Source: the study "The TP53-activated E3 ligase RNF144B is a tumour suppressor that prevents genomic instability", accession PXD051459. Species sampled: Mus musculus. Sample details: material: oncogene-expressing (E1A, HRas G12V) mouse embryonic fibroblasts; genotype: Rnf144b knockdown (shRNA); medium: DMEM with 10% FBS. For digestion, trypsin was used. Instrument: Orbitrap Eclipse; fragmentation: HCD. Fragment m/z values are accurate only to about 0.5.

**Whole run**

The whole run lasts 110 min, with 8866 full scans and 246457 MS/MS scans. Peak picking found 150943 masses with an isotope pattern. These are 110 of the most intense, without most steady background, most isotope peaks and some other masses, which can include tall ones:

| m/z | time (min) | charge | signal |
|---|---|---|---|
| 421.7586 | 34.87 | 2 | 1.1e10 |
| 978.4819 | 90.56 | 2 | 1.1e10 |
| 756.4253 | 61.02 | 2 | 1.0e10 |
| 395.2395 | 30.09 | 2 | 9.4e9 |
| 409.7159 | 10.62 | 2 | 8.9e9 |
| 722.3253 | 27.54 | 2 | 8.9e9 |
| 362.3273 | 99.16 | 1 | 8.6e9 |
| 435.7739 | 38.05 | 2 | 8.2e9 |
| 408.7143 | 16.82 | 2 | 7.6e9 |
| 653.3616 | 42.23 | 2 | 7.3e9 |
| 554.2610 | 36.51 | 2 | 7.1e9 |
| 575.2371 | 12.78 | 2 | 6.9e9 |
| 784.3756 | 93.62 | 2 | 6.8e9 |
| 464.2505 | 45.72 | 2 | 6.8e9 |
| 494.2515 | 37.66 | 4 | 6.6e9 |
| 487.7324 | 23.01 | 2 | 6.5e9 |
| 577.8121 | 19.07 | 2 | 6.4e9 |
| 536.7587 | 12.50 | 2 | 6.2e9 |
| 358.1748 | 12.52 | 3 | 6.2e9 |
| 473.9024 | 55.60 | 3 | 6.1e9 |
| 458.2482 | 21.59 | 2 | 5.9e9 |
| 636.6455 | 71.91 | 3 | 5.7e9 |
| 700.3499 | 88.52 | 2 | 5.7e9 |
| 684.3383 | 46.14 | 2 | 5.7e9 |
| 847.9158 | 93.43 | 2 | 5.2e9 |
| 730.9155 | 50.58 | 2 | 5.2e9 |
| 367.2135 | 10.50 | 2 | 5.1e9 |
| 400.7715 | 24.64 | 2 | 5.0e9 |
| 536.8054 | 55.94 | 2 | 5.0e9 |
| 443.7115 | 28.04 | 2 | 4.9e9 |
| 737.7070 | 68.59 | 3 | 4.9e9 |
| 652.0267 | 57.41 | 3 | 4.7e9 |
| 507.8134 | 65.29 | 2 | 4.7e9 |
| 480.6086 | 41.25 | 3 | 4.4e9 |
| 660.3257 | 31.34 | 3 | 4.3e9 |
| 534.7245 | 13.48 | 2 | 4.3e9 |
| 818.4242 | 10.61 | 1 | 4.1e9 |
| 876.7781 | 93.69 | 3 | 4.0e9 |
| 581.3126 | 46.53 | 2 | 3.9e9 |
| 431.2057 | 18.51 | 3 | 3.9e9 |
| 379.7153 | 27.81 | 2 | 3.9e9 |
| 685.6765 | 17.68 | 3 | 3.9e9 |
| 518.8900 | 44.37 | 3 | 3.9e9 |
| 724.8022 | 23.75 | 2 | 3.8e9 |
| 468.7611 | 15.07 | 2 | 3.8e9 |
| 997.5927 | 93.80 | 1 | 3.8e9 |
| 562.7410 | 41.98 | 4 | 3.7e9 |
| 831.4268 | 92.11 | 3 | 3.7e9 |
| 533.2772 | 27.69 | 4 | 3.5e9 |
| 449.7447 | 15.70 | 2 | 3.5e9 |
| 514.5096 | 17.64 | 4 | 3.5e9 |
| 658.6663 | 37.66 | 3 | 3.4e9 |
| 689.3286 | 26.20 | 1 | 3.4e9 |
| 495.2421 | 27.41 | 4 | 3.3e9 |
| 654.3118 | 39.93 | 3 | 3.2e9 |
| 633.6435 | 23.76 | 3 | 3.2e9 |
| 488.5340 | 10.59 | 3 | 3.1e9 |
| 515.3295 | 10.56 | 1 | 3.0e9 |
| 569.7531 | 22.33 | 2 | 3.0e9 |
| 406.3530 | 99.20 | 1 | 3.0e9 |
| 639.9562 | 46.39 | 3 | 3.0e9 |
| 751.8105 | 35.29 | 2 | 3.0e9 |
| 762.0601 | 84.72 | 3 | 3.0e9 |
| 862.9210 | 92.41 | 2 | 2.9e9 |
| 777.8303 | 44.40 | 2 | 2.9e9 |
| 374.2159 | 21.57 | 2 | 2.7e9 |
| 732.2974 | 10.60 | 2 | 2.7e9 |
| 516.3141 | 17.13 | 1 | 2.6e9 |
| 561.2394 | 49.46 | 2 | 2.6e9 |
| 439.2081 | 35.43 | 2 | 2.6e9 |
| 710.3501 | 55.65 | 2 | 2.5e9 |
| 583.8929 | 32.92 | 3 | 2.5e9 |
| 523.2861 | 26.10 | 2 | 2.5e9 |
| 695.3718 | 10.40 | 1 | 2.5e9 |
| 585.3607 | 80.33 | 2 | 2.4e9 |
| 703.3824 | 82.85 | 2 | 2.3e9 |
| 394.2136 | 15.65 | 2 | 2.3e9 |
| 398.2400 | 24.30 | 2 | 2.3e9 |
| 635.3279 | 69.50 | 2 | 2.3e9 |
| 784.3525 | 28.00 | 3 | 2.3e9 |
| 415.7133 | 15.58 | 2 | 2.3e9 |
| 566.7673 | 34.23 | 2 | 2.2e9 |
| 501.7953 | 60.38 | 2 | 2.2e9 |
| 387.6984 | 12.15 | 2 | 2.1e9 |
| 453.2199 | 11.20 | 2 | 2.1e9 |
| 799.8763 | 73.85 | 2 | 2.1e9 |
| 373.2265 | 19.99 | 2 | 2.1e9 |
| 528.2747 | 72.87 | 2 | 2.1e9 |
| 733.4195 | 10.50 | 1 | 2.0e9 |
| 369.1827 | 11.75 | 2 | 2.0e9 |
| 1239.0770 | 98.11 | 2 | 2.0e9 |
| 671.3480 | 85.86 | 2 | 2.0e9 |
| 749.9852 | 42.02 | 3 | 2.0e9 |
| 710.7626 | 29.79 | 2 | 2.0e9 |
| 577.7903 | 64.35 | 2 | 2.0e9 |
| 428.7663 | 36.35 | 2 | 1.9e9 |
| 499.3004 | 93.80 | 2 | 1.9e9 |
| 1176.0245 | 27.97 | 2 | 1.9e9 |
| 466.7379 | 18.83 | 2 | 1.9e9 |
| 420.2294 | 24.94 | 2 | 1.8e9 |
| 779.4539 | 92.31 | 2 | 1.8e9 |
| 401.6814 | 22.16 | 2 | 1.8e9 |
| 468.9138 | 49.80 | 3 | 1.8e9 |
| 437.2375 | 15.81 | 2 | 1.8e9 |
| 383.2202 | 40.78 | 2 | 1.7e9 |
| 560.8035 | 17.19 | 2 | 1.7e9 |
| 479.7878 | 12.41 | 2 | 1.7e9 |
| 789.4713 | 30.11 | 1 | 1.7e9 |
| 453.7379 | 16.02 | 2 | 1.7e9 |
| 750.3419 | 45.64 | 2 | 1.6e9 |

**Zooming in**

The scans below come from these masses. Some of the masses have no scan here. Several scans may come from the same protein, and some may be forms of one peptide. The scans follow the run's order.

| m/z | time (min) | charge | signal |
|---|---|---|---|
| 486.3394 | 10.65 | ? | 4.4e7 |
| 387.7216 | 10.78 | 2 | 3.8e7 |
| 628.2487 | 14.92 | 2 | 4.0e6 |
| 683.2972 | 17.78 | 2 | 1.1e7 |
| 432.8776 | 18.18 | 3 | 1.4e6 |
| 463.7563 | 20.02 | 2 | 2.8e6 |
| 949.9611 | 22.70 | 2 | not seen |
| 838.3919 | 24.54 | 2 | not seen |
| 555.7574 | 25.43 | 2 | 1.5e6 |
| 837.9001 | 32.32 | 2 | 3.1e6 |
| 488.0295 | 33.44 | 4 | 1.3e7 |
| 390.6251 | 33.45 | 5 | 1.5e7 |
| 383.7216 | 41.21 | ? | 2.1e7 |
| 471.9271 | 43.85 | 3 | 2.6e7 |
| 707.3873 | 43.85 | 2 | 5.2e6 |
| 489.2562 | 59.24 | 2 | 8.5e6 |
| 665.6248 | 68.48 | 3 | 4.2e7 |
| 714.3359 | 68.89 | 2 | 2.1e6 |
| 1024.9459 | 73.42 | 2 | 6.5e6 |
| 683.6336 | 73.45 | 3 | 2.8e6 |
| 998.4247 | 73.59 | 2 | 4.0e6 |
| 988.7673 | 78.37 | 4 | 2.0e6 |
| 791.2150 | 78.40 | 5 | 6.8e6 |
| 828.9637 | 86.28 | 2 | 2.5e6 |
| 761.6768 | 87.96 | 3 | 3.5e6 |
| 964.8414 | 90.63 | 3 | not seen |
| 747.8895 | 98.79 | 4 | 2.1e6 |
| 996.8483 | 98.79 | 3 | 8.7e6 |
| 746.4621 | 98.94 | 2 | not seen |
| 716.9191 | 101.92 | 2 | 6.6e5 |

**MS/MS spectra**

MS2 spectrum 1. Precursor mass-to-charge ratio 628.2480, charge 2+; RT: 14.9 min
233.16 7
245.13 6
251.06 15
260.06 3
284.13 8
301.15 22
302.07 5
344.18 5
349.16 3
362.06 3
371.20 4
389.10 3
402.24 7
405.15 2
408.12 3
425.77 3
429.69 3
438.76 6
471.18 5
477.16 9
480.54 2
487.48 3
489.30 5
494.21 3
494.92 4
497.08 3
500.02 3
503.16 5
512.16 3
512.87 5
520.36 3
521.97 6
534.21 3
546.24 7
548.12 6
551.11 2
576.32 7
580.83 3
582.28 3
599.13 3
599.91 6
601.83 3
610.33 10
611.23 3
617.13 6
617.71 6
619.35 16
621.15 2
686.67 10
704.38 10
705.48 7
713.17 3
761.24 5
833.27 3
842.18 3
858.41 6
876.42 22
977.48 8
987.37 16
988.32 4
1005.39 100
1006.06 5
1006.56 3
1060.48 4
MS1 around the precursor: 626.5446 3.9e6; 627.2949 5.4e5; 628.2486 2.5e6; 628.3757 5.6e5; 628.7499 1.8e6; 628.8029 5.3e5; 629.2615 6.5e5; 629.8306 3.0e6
Best match: YHTSQSGDEMT, 0.99
Matched peaks:
233.16 y(2)-H2O
251.06 y(2)
301.15 b(2)
402.24 b(3)
471.18 b(4)-H2O
477.16 y(4)-H2O
489.30 b(4)
534.21 y(5)-H2O
619.35 precursor-H2O++
704.38 b(6)
858.41 b(8)-H2O
876.42 b(8)
987.37 b(9)-H2O
1005.39 b(9)

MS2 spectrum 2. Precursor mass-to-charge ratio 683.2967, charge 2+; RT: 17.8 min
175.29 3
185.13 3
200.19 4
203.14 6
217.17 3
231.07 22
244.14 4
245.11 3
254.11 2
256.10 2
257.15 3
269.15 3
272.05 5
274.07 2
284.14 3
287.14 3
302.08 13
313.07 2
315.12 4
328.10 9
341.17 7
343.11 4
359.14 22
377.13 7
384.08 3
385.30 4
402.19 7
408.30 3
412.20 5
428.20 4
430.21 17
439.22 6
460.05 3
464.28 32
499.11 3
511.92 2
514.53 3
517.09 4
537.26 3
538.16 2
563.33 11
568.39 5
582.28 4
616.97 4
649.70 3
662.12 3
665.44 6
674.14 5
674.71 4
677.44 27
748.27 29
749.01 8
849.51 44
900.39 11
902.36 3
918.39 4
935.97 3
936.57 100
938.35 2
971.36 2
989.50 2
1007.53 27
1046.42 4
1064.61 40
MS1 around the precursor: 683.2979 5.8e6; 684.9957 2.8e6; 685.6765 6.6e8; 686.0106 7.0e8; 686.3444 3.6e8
Best match: DDAGASTANVSSDR, 0.99
Matched peaks:
175.29 y(1)
203.14 a(2)
231.07 b(2)
274.07 a(3)
284.14 b(3)-H2O
302.08 b(3)
341.17 b(4)-H2O
359.14 b(4)
402.19 a(5)
412.20 b(5)-H2O
430.21 b(5)
464.28 y(4)
563.33 y(5)
677.44 y(6)
748.27 y(7)
849.51 y(8)
902.36 b(10)
918.39 y(9)-H2O
936.57 y(9)
971.36 b(11)-H2O
1007.53 y(10)
1064.61 y(11)

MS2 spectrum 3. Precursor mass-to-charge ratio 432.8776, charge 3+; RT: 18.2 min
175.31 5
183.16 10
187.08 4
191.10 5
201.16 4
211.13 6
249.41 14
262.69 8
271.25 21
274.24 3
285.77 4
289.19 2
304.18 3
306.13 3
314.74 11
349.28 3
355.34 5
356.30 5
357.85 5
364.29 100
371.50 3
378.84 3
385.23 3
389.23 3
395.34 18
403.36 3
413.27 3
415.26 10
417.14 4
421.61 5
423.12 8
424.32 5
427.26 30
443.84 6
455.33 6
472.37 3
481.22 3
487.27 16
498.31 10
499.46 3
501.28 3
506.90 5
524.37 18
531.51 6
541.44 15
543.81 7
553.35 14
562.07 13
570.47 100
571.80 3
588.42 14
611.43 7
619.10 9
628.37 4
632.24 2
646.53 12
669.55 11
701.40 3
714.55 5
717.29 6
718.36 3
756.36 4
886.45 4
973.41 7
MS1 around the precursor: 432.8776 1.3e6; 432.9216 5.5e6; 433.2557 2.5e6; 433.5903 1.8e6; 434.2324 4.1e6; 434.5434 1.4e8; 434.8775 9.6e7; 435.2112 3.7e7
Best match: LPLSGDSEGHER, 0.99
Matched peaks:
183.16 a(2)
211.13 b(2)
304.18 y(2)
357.85 y(6)++
395.34 y(11)+++
415.26 y(7)++
423.12 y(3)-H2O
427.26 precursor-H2O+++
443.84 y(8)++
481.22 y(4)-NH3
487.27 y(9)++
498.31 y(4)
499.46 y(4) M+1
543.81 y(10)++
562.07 b(11)++
886.45 y(8)
973.41 y(9)

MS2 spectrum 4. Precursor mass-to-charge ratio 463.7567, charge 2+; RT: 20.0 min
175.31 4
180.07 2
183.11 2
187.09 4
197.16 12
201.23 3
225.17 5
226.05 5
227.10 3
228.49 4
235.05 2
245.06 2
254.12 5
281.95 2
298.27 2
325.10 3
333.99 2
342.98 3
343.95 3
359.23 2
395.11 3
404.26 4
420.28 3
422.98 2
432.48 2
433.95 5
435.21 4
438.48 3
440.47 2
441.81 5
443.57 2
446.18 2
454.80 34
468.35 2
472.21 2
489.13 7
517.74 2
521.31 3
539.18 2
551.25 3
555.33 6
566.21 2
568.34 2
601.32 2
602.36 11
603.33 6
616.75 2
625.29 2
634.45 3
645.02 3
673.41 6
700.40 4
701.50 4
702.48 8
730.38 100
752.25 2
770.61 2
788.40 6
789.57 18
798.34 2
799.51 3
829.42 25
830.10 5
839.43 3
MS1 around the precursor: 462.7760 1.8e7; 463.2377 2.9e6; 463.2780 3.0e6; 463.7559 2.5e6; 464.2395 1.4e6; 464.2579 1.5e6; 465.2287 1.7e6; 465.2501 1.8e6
Best match: PVGALNAER, 0.99
Matched peaks:
197.16 b(2)
254.12 b(3)
325.10 b(4)
420.28 b(5)-H2O
454.80 precursor-H2O++
472.21 y(4)-NH3
602.36 y(5)
673.41 y(6)
730.38 y(7)
829.42 y(8)

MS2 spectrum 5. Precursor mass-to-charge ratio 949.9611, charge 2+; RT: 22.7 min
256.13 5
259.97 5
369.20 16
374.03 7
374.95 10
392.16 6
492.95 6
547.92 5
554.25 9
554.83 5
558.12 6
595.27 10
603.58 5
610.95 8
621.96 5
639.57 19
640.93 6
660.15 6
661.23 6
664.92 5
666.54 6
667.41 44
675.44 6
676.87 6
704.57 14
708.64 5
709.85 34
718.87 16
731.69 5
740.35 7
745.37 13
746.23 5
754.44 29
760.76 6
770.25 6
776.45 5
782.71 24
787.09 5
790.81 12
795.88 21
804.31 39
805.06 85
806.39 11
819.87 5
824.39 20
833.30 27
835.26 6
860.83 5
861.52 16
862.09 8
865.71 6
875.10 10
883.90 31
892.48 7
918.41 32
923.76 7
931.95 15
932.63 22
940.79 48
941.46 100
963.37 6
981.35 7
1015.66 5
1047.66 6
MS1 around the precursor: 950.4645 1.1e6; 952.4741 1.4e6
Best match: RVLGQLHGGPSSC[Carbamidomethyl]SATGTN, 0.99
Matched peaks:
256.13 b(2)
369.20 b(3)
374.03 y(4)-H2O
374.95 y(4)-NH3
392.16 y(4)
554.25 b(5)
595.27 b(12)++
667.41 b(6)
709.85 y(7) or b(14)-H2O++
718.87 b(14)++
754.44 b(15)++
776.45 a(7)
804.31 b(7)
805.06 b(16)++
833.30 a(8) or b(17)++
861.52 b(8)
883.90 b(18)++ or y(9)
918.41 b(9)
940.79 precursor-H2O++
963.37 y(10)-H2O
981.35 y(10)
1015.66 b(10)

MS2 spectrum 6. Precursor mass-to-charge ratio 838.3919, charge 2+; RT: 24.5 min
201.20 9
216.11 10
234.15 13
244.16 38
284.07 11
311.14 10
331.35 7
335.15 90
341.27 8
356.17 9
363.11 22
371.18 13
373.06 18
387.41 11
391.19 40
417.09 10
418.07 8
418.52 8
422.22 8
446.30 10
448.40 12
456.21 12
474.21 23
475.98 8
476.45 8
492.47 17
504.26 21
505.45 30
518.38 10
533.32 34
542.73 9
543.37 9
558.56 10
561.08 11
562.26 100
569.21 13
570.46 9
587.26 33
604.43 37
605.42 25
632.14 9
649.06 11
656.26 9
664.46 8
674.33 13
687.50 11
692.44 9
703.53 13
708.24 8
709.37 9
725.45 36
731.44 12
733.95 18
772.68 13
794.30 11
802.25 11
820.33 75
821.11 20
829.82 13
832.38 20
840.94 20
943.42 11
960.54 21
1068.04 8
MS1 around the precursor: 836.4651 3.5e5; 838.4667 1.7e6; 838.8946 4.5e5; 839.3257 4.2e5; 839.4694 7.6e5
Best match: NEETNQQEVAN[Deamidated]SLAK, 0.98
Matched peaks:
201.20 y(2)-NH3
216.11 a(2)
244.16 b(2)
331.35 y(3)
356.17 b(3)-NH3
373.06 b(3)
418.52 y(4)
446.30 a(4)
456.21 b(4)-H2O
474.21 b(4)
533.32 y(5)
604.43 y(6)
703.53 y(7)
832.38 y(8)
960.54 y(9)

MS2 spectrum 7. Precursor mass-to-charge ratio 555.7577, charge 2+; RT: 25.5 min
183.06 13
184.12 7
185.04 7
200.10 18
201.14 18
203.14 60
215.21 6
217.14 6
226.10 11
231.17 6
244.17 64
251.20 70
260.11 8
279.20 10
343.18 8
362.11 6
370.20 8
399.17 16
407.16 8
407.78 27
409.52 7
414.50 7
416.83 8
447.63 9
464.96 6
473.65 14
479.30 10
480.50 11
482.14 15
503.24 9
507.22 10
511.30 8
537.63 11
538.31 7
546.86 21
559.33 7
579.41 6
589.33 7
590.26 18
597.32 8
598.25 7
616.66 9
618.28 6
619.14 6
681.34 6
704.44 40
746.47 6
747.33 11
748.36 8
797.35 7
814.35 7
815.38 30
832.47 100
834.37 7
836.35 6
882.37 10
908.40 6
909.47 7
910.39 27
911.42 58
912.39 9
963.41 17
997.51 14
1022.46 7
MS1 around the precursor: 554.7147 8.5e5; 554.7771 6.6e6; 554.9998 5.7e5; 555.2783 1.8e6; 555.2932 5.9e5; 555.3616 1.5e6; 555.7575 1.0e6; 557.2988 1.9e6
Best match: FMQNSC[Carbamidomethyl]VPK, 0.99
Matched peaks:
226.10 y(2)-H2O
244.17 y(2)
251.20 a(2)
279.20 b(2)
343.18 y(3)
407.16 b(3)
416.83 y(7)++
482.14 y(8)++
503.24 y(4) or b(4)-H2O
546.86 precursor-H2O++
590.26 y(5) or b(5)-H2O
704.44 y(6)
814.35 y(7)-H2O
815.38 y(7)-NH3
832.47 y(7)
963.41 y(8)

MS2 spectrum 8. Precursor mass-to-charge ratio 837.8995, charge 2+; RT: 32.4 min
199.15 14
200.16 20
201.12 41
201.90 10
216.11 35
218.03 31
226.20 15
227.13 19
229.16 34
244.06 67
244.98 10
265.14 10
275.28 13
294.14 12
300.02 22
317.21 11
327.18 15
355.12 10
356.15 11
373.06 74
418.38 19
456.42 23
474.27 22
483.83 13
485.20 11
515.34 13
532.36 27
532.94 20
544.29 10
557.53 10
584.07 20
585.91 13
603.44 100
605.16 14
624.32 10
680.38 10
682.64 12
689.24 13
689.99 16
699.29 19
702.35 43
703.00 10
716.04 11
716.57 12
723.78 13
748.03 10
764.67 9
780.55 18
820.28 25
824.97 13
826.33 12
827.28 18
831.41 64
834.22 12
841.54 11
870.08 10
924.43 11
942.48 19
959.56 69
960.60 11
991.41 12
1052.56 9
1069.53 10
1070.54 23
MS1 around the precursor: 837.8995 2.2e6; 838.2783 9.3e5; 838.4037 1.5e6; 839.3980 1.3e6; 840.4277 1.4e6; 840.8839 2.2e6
Compared with scan 6, this peptide measures about 0.98 Da lighter. The peaks in common include scan 6's b(2), b(3), b(4) and y(4).
Best match: NEETNQQEVANSLAK, 0.99
Matched peaks:
200.16 y(2)-H2O
216.11 a(2)
218.03 y(2)
226.20 b(2)-H2O
227.13 b(2)-NH3
244.06 b(2)
355.12 b(3)-H2O
356.15 b(3)-NH3
373.06 b(3)
418.38 y(4)
474.27 b(4)
515.34 y(5)-NH3
532.36 y(5)
544.29 y(10)++
603.44 y(6)
699.29 b(6)-NH3
702.35 y(7)
716.57 y(13)++ or b(6)
826.33 b(7)-H2O
827.28 b(7)-NH3
831.41 y(8)
942.48 y(9)-NH3
959.56 y(9)
960.60 y(9) M+1
1069.53 y(10)-H2O
1070.54 y(10)-NH3

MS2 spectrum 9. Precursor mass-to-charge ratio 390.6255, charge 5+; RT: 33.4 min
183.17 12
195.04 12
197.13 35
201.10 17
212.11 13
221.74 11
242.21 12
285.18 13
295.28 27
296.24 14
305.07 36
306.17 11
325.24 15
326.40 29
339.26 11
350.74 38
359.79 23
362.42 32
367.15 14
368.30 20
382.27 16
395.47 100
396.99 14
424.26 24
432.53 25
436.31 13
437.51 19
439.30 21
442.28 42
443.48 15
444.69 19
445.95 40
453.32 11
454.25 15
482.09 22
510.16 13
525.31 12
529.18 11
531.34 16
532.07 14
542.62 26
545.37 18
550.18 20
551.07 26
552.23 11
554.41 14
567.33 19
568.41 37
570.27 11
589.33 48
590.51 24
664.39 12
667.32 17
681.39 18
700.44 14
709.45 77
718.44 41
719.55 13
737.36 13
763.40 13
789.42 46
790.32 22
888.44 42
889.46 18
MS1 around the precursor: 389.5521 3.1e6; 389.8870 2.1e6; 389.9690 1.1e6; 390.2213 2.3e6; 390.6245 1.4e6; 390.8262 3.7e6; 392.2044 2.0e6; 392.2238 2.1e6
Best match: GLKPNNLKPVVAEFHGTK, 0.99
Matched peaks:
305.07 y(3)
362.42 y(10)+++
368.30 a(4)
395.47 y(7)++
442.28 y(4)
482.09 b(9)++
531.34 b(10)++
589.33 y(5)
590.51 y(5) M+1
681.39 b(13)++
718.44 y(6)
719.55 y(6) M+1
737.36 b(7)
789.42 y(7)
790.32 y(7) M+1
888.44 y(8)
889.46 y(8) M+1

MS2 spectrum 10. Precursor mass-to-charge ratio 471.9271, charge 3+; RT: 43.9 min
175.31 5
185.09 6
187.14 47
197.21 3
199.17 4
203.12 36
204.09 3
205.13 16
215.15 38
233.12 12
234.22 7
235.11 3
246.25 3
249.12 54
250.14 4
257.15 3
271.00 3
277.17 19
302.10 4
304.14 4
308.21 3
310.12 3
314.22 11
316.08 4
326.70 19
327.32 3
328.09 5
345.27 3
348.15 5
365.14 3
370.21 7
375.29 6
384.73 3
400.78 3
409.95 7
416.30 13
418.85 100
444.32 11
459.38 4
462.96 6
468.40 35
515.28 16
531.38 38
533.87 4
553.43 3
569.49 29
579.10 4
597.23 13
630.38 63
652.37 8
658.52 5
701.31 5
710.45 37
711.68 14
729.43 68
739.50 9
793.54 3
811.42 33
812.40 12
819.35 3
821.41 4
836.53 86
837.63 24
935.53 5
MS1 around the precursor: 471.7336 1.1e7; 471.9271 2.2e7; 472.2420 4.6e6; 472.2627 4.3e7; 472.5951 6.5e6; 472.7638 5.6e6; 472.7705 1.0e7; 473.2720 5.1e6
Best match: YLAMVPSHAVVAR, 0.99
Matched peaks:
246.25 y(2)
249.12 a(2)
277.17 b(2)
326.70 y(6)++
345.27 y(3)
348.15 b(3)
370.21 y(7)++
418.85 y(8)++
444.32 y(4)
468.40 y(9)++
515.28 y(5)
533.87 y(10)++
569.49 y(11)++
652.37 y(6)
739.50 y(7)
836.53 y(8)
837.63 y(8) M+1
935.53 y(9)

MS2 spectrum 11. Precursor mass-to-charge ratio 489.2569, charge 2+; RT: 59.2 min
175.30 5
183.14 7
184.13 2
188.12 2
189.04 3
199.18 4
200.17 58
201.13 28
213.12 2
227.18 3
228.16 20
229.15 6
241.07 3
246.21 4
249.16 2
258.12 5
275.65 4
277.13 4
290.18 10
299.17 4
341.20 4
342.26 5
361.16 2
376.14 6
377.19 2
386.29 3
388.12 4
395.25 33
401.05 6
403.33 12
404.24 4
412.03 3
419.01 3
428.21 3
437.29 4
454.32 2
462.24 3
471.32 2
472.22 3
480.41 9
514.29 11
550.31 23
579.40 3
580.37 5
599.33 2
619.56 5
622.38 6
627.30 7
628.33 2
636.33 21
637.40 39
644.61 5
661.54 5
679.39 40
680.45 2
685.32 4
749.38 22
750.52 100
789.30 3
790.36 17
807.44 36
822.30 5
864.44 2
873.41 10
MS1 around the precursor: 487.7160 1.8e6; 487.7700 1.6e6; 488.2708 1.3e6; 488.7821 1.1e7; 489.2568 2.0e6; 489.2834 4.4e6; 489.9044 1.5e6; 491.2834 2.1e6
Best match: GLQEFLDR, 0.95
Matched peaks:
175.30 y(1)
290.18 y(2)
299.17 b(3)
386.29 y(3)-NH3
395.25 y(6)-H2O++
403.33 y(3)
428.21 b(4)
480.41 precursor-H2O++
550.31 y(4)
679.39 y(5)
680.45 y(5) M+1
790.36 y(6)-NH3
807.44 y(6)

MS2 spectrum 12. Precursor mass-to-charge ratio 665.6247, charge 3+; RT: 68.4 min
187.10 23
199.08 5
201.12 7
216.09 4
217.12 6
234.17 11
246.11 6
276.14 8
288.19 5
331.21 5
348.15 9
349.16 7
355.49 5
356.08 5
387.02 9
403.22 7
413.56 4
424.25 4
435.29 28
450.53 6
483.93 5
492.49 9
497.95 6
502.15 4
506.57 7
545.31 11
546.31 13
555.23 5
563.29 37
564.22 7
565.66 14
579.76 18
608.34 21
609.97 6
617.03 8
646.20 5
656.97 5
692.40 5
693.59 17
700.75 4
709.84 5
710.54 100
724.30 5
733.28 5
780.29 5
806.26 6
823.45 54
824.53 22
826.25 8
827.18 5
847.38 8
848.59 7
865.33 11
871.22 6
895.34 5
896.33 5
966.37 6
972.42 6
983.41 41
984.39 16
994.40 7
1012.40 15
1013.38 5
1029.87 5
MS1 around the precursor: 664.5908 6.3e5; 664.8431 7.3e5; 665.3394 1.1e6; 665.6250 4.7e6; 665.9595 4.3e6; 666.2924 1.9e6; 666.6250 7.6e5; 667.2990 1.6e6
Best match: SVTDC[Carbamidomethyl]TSNFC[Carbamidomethyl]LFQSNSK, 0.99
Matched peaks:
187.10 b(2)
217.12 y(2)-NH3
234.17 y(2)
288.19 b(3)
331.21 y(3)-NH3
348.15 y(3)
403.22 b(4)
435.29 y(4)
492.49 y(8)++
545.31 y(5)-H2O or b(5)-H2O
546.31 y(5)-NH3
563.29 y(5)
564.22 y(5) M+1
565.66 y(9)++
692.40 y(6)-H2O
710.54 y(6)
733.28 b(7)-H2O
823.45 y(7)
847.38 b(8)-H2O
865.33 b(8)
983.41 y(8)
984.39 y(8) M+1
994.40 b(9)-H2O
1012.40 b(9)
1013.38 b(9) M+1

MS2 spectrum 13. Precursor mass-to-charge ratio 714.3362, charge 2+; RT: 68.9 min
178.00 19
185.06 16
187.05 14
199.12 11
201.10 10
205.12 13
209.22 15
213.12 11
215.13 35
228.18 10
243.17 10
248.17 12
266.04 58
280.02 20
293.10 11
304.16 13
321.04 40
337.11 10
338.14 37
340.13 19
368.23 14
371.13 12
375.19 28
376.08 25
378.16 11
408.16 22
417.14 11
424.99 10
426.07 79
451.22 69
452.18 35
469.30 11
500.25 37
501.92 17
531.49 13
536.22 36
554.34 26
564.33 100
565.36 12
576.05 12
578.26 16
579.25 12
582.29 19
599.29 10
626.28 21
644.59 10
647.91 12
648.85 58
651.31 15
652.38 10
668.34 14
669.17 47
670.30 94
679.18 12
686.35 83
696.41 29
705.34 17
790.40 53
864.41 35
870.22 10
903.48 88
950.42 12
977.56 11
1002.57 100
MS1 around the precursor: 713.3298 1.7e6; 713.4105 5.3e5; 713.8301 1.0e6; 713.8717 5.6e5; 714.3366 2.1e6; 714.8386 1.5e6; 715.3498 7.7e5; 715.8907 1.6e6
Best match: AHEILPELVC[Carbamidomethyl]C[Carbamidomethyl]S, 0.99
Matched peaks:
209.22 b(2)
266.04 y(2)
338.14 b(3)
426.07 y(3)
451.22 b(4)
564.33 b(5)
565.36 b(5) M+1
705.34 precursor-H2O++
790.40 b(7)
864.41 y(7)
903.48 b(8)
977.56 y(8)
1002.57 b(9)

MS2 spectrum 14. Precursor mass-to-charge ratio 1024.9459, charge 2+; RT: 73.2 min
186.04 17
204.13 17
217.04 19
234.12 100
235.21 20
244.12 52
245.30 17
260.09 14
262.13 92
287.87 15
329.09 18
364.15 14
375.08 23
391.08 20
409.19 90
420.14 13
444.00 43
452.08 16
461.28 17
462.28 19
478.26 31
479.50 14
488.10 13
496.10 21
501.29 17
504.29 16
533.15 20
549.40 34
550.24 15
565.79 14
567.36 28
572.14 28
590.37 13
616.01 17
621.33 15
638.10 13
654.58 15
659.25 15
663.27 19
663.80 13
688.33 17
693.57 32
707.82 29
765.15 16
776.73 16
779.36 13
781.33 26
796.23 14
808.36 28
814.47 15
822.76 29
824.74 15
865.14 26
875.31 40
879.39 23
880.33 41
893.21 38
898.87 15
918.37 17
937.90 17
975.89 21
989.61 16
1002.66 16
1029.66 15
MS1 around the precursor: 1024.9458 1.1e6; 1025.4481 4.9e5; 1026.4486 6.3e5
Best match: NFFSASC[Carbamidomethyl]VPC[Carbamidomethyl]ADQSSFPK, 0.99
Matched peaks:
234.12 a(2)
244.12 y(2)
262.13 b(2)
391.08 b(3)-H2O or y(3)
409.19 b(3)
478.26 y(4)
496.10 b(4)
567.36 b(5)
796.23 b(7)-H2O
808.36 y(7)
879.39 y(8)

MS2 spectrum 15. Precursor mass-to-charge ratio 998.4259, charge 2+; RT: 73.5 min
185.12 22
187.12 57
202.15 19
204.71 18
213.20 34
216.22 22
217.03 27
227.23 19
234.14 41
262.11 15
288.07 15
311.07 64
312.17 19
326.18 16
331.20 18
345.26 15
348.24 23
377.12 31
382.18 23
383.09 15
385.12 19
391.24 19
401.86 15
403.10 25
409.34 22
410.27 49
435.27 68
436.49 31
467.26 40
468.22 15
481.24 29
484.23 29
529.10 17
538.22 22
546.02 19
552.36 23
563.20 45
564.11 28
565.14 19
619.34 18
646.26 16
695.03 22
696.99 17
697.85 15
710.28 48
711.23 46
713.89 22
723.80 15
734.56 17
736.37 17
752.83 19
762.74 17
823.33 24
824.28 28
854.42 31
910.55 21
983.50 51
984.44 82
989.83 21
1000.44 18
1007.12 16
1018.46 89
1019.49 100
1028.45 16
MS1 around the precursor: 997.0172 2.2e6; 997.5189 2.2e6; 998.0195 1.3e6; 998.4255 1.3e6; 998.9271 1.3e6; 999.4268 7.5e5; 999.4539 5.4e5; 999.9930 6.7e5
Compared with scan 12, the neutral mass is about 0.98 Da heavier. Recurring here: that scan's b(3), b(4), y(2), y(3), y(4), y(6), y(7) and y(8).
Best match: SVTDC[Carbamidomethyl]TSN[Deamidated]FC[Carbamidomethyl]LFQSNSK, 0.70; SVTDC[Carbamidomethyl]TSNFC[Carbamidomethyl]LFQ[Deamidated]SNSK, 0.20
The site of the modification is ambiguous.
Matched peaks for the first candidate:
187.12 b(2)
216.22 y(2)-H2O
217.03 y(2)-NH3
234.14 y(2)
288.07 b(3)
331.20 y(3)-NH3
348.24 y(3)
385.12 b(4)-H2O
403.10 b(4)
435.27 y(4)
563.20 y(5) or b(5)
646.26 b(6)-H2O
710.28 y(6)
823.33 y(7)
983.50 y(8)

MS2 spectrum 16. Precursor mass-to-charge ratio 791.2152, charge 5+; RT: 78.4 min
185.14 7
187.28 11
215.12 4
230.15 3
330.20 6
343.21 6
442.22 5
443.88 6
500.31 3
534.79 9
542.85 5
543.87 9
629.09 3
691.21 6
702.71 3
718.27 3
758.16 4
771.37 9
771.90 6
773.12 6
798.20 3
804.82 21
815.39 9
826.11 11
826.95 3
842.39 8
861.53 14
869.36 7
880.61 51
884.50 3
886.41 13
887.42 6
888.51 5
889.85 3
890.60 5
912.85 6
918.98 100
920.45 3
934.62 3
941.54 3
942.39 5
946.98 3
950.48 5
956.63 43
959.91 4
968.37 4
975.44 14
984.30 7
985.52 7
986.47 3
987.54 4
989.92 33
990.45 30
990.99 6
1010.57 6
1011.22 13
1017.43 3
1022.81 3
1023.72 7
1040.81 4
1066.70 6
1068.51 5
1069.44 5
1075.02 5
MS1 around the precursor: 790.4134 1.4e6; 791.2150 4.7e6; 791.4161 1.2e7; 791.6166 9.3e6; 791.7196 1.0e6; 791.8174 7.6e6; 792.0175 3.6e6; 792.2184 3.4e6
Best match: AISNNEADAVTLDGGLVYEAGLKPNNLKPVVAEFHGTK, 0.99
Matched peaks:
185.14 b(2)
230.15 y(2)-H2O
442.22 y(4)
500.31 b(5)
543.87 b(11)++
718.27 y(6)
771.37 y(7)-H2O or b(16)++
804.82 y(22)+++
815.39 b(8)
826.11 y(15)++
842.39 y(23)+++
861.53 y(24)+++
869.36 b(9)-NH3
880.61 y(25)+++
886.41 b(9)
887.42 b(9) M+1
918.98 y(26)+++
956.63 y(27)+++
975.44 y(18)++
985.52 b(10)
986.47 b(10) M+1
987.54 y(9)
989.92 y(28)+++
1010.57 y(19)++
1068.51 b(11)-H2O

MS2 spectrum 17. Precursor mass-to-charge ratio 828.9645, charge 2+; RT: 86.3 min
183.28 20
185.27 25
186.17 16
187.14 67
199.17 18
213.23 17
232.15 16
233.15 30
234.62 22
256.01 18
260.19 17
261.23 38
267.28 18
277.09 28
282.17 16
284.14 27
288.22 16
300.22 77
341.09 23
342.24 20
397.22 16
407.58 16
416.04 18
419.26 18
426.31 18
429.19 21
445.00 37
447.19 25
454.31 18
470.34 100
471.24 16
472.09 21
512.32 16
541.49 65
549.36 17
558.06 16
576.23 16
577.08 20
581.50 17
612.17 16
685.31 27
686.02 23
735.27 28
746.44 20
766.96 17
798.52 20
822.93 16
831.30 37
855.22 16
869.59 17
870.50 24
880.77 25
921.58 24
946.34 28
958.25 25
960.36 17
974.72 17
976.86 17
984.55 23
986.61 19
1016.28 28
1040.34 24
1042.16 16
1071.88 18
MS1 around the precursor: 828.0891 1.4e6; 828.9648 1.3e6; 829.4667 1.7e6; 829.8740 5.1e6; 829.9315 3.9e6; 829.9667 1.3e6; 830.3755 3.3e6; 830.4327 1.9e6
Best match: SVIFEPDAISQPILK, 0.99
Matched peaks:
187.14 b(2)
260.19 y(2)
282.17 b(3)-H2O
300.22 b(3)
419.26 a(4)
429.19 b(4)-H2O
447.19 b(4)
470.34 y(4)
471.24 y(4) M+1
541.49 y(10)++
576.23 b(5)
685.31 y(6)
798.52 y(7)
869.59 y(8)
984.55 y(9)

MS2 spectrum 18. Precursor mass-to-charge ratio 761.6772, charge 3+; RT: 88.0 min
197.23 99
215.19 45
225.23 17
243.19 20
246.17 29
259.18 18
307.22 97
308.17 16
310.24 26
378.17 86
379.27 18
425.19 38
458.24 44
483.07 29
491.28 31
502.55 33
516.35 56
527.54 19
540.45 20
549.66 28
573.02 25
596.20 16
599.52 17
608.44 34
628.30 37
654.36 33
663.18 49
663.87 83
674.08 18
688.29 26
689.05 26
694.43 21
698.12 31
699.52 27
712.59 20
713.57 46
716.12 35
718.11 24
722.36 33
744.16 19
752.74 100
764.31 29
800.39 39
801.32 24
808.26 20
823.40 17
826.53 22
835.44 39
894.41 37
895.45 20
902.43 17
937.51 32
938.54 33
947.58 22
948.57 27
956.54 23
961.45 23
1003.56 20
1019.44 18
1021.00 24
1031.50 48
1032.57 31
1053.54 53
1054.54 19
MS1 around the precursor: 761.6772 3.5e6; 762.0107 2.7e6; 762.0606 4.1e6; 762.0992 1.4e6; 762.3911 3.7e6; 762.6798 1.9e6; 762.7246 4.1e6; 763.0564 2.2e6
Best match: ELEEMIENLEPHMDDPDVK, 0.99
Matched peaks:
215.19 a(2)
243.19 b(2)
246.17 y(2)
458.24 y(4)
527.54 y(9)++
688.29 y(6)
826.53 y(14)++
947.58 y(16)-H2O++
956.54 y(8) or y(16)++
1019.44 b(17)++
1021.00 y(17)++
1053.54 y(9)
1054.54 y(9) M+1

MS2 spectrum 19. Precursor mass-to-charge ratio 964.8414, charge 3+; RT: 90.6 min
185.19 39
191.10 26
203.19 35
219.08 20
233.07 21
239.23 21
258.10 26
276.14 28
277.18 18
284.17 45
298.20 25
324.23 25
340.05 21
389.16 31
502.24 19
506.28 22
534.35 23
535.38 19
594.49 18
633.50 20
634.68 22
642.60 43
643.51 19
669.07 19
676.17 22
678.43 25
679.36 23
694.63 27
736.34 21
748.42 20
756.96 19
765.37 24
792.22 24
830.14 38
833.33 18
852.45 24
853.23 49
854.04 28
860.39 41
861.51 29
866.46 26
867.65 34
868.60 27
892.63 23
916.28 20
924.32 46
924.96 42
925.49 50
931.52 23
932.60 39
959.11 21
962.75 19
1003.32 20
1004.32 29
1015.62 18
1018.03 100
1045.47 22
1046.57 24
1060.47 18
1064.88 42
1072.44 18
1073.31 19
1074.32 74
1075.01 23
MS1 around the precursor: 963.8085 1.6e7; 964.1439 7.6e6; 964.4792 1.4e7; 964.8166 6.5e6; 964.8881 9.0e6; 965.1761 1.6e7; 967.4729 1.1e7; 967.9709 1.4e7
Best match: LAVIHC[Carbamidomethyl]AGYSDPILVHTLWQ[Deamidated]DIIEK, 0.70; LAVIHC[Carbamidomethyl]AGYSDPILVHTLWQDIIEK picked at isotope +1, 0.25
The extra dalton could be deamidation or an isotope peak.
Matched peaks for the first candidate:
185.19 b(2)
258.10 y(2)-H2O
276.14 y(2)
284.17 b(3)
389.16 y(3)
502.24 y(4)
534.35 b(5)
594.49 b(11)++
642.60 y(10)++ or b(12)++
748.42 y(12)++
765.37 b(7)
853.23 y(14)++
924.32 b(17)++
932.60 y(7)
959.11 precursor-H2O+++
1045.47 y(8)
1064.88 y(18)++
1072.44 b(10)
1074.32 b(19)++

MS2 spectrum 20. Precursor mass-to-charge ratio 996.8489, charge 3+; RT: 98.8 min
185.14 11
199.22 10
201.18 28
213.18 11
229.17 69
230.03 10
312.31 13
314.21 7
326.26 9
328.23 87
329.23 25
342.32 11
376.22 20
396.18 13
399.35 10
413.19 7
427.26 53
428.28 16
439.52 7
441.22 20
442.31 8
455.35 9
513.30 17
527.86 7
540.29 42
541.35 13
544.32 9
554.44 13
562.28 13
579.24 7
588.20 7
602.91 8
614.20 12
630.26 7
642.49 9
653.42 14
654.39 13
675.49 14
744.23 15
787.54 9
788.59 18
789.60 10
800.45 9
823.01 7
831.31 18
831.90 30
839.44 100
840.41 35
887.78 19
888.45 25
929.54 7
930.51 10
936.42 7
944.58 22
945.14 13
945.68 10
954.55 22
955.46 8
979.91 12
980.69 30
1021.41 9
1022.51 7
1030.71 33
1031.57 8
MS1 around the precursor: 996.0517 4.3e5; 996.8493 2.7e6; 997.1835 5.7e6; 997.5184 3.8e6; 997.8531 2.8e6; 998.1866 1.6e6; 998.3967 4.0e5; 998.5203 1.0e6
Best match: DLVVLLFETALLSSGFSLEDPQTHSNR, 0.99
Matched peaks:
201.18 a(2)
229.17 b(2)
328.23 b(3)
376.22 y(3)
427.26 b(4)
428.28 b(4) M+1
513.30 y(4)
540.29 b(5)
541.35 b(5) M+1
614.20 y(5)
630.26 y(17)+++
642.49 y(11)++
653.42 b(6)
800.45 b(7)
831.31 y(15)++
839.44 y(7)
840.41 y(7) M+1
929.54 b(8)
936.42 y(8)-H2O
944.58 y(17)++ or b(18)-H2O++
954.55 y(8)
955.46 y(8) M+1
979.91 y(18)++
1030.71 y(19)++

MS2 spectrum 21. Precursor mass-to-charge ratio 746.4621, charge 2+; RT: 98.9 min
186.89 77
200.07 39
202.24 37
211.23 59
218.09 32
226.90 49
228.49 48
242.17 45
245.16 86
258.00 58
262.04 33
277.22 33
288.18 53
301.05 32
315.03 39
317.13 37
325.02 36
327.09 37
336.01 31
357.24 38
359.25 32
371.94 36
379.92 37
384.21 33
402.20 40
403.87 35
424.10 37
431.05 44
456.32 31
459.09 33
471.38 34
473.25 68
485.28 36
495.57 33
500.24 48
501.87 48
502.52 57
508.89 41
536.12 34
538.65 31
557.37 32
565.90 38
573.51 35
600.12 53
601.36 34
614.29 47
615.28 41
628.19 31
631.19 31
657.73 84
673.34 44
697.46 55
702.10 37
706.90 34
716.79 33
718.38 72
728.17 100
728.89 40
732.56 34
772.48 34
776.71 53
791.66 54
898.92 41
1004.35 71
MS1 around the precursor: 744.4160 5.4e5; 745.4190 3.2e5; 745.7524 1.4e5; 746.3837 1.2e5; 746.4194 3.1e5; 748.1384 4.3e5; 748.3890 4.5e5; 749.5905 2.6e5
Best match: unknown

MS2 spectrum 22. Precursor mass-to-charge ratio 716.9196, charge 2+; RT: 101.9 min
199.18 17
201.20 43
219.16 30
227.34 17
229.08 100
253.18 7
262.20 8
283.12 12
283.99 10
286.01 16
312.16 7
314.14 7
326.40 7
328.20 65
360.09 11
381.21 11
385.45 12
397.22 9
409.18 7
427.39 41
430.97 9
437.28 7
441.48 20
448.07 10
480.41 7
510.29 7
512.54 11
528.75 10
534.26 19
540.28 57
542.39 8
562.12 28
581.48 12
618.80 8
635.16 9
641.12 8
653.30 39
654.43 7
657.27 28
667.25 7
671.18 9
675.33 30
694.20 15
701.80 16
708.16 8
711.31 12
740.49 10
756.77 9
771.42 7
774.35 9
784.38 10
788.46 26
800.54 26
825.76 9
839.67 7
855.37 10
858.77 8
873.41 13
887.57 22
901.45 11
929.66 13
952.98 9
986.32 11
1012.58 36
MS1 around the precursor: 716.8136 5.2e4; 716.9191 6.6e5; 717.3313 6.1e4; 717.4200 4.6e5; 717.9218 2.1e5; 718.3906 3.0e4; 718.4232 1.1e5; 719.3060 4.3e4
Against scan 20, this peptide measures about 1555.70 Da lighter. The peaks in common include that scan's b(2), b(3), b(4), b(5), b(6), b(7) and b(8).
Best match: DLVVLLFETALLS, 0.98
Matched peaks:
201.20 a(2)
219.16 y(2)
229.08 b(2)
314.14 y(3)-H2O
328.20 b(3)
409.18 b(4)-H2O
427.39 b(4)
540.28 b(5)
653.30 b(6)
654.43 b(6) M+1
708.16 precursor-H2O++
800.54 b(7)
929.66 b(8)
1012.58 b(9)-H2O

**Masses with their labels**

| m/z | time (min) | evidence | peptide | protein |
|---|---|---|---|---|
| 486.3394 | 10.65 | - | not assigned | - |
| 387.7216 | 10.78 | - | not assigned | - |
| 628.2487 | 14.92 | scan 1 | YHTSQSGDEMT | Hsp90ab1 |
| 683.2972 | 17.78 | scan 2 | DDAGASTANVSSDR | Ccdc43 |
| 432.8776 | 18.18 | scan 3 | LPLSGDSEGHER | Trio |
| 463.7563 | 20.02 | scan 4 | PVGALNAER | Nsmaf |
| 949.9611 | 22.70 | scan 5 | RVLGQLHGGPSSC[Carbamidomethyl]SATGTN | Protease 1 (P15636) of Achromobacter lyticus, a contaminant |
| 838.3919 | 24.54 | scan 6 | NEETNQQEVAN[Deamidated]SLAK | Dnajc13 |
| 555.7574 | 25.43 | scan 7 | FMQNSC[Carbamidomethyl]VPK | Ccnb1 |
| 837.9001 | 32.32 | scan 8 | NEETNQQEVANSLAK | Dnajc13 |
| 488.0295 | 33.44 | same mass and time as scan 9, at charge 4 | GLKPNNLKPVVAEFHGTK | TF of Bos taurus, a contaminant |
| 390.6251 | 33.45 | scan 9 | GLKPNNLKPVVAEFHGTK | TF of Bos taurus, a contaminant |
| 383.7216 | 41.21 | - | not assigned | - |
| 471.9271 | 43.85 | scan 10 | YLAMVPSHAVVAR | TF of Bos taurus, a contaminant |
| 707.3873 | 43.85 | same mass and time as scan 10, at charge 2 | YLAMVPSHAVVAR | TF of Bos taurus, a contaminant |
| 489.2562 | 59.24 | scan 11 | GLQEFLDR | Nup155 |
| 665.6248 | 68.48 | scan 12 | SVTDC[Carbamidomethyl]TSNFC[Carbamidomethyl]LFQSNSK | TF of Bos taurus, a contaminant |
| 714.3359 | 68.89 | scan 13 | AHEILPELVC[Carbamidomethyl]C[Carbamidomethyl]S | Cct8 |
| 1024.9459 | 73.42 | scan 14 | NFFSASC[Carbamidomethyl]VPC[Carbamidomethyl]ADQSSFPK | TF of Bos taurus, a contaminant |
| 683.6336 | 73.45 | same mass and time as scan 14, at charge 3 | NFFSASC[Carbamidomethyl]VPC[Carbamidomethyl]ADQSSFPK | TF of Bos taurus, a contaminant |
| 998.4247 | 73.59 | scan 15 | SVTDC[Carbamidomethyl]TSN[Deamidated]FC[Carbamidomethyl]LFQSNSK (site uncertain) | TF of Bos taurus, a contaminant |
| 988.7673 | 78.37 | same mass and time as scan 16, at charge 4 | AISNNEADAVTLDGGLVYEAGLKPNNLKPVVAEFHGTK | TF of Bos taurus, a contaminant |
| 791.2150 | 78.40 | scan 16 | AISNNEADAVTLDGGLVYEAGLKPNNLKPVVAEFHGTK | TF of Bos taurus, a contaminant |
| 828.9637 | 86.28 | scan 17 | SVIFEPDAISQPILK | Nsmaf |
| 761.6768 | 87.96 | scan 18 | ELEEMIENLEPHMDDPDVK | Ppp4r1 |
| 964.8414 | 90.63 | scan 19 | LAVIHC[Carbamidomethyl]AGYSDPILVHTLWQ[Deamidated]DIIEK (uncertain) | Nup155 |
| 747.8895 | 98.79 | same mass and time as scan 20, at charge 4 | DLVVLLFETALLSSGFSLEDPQTHSNR | Hsp90ab1 |
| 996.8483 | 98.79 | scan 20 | DLVVLLFETALLSSGFSLEDPQTHSNR | Hsp90ab1 |
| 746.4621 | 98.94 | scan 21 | not assigned | - |
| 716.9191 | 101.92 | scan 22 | DLVVLLFETALLS | Hsp90ab1 |

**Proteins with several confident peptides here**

- Scans 1, 20 and 22: 3 peptides of Heat shock protein HSP 90-beta (Hsp90ab1, P11499). These scans cover residues 457-467 and 653-679 of its 724 residues.
- Scans 4 and 17: 2 peptides of Protein FAN (Nsmaf, O35242). These scans cover residues 62-76 and 362-370 of its 920 residues.
- Scans 9, 10, 12, 14, 15 and 16: 5 peptides of Serotransferrin (TF, Q29443, Bos taurus), a common contaminant. These scans cover residues 69-106, 170-187, 265-277 and 637-653 of its 704 residues.
- Scans 11 and 19: 2 peptides of Nuclear pore complex protein Nup155 (Nup155, Q99P88). These scans cover residues 716-723 and 1203-1227 of its 1391 residues.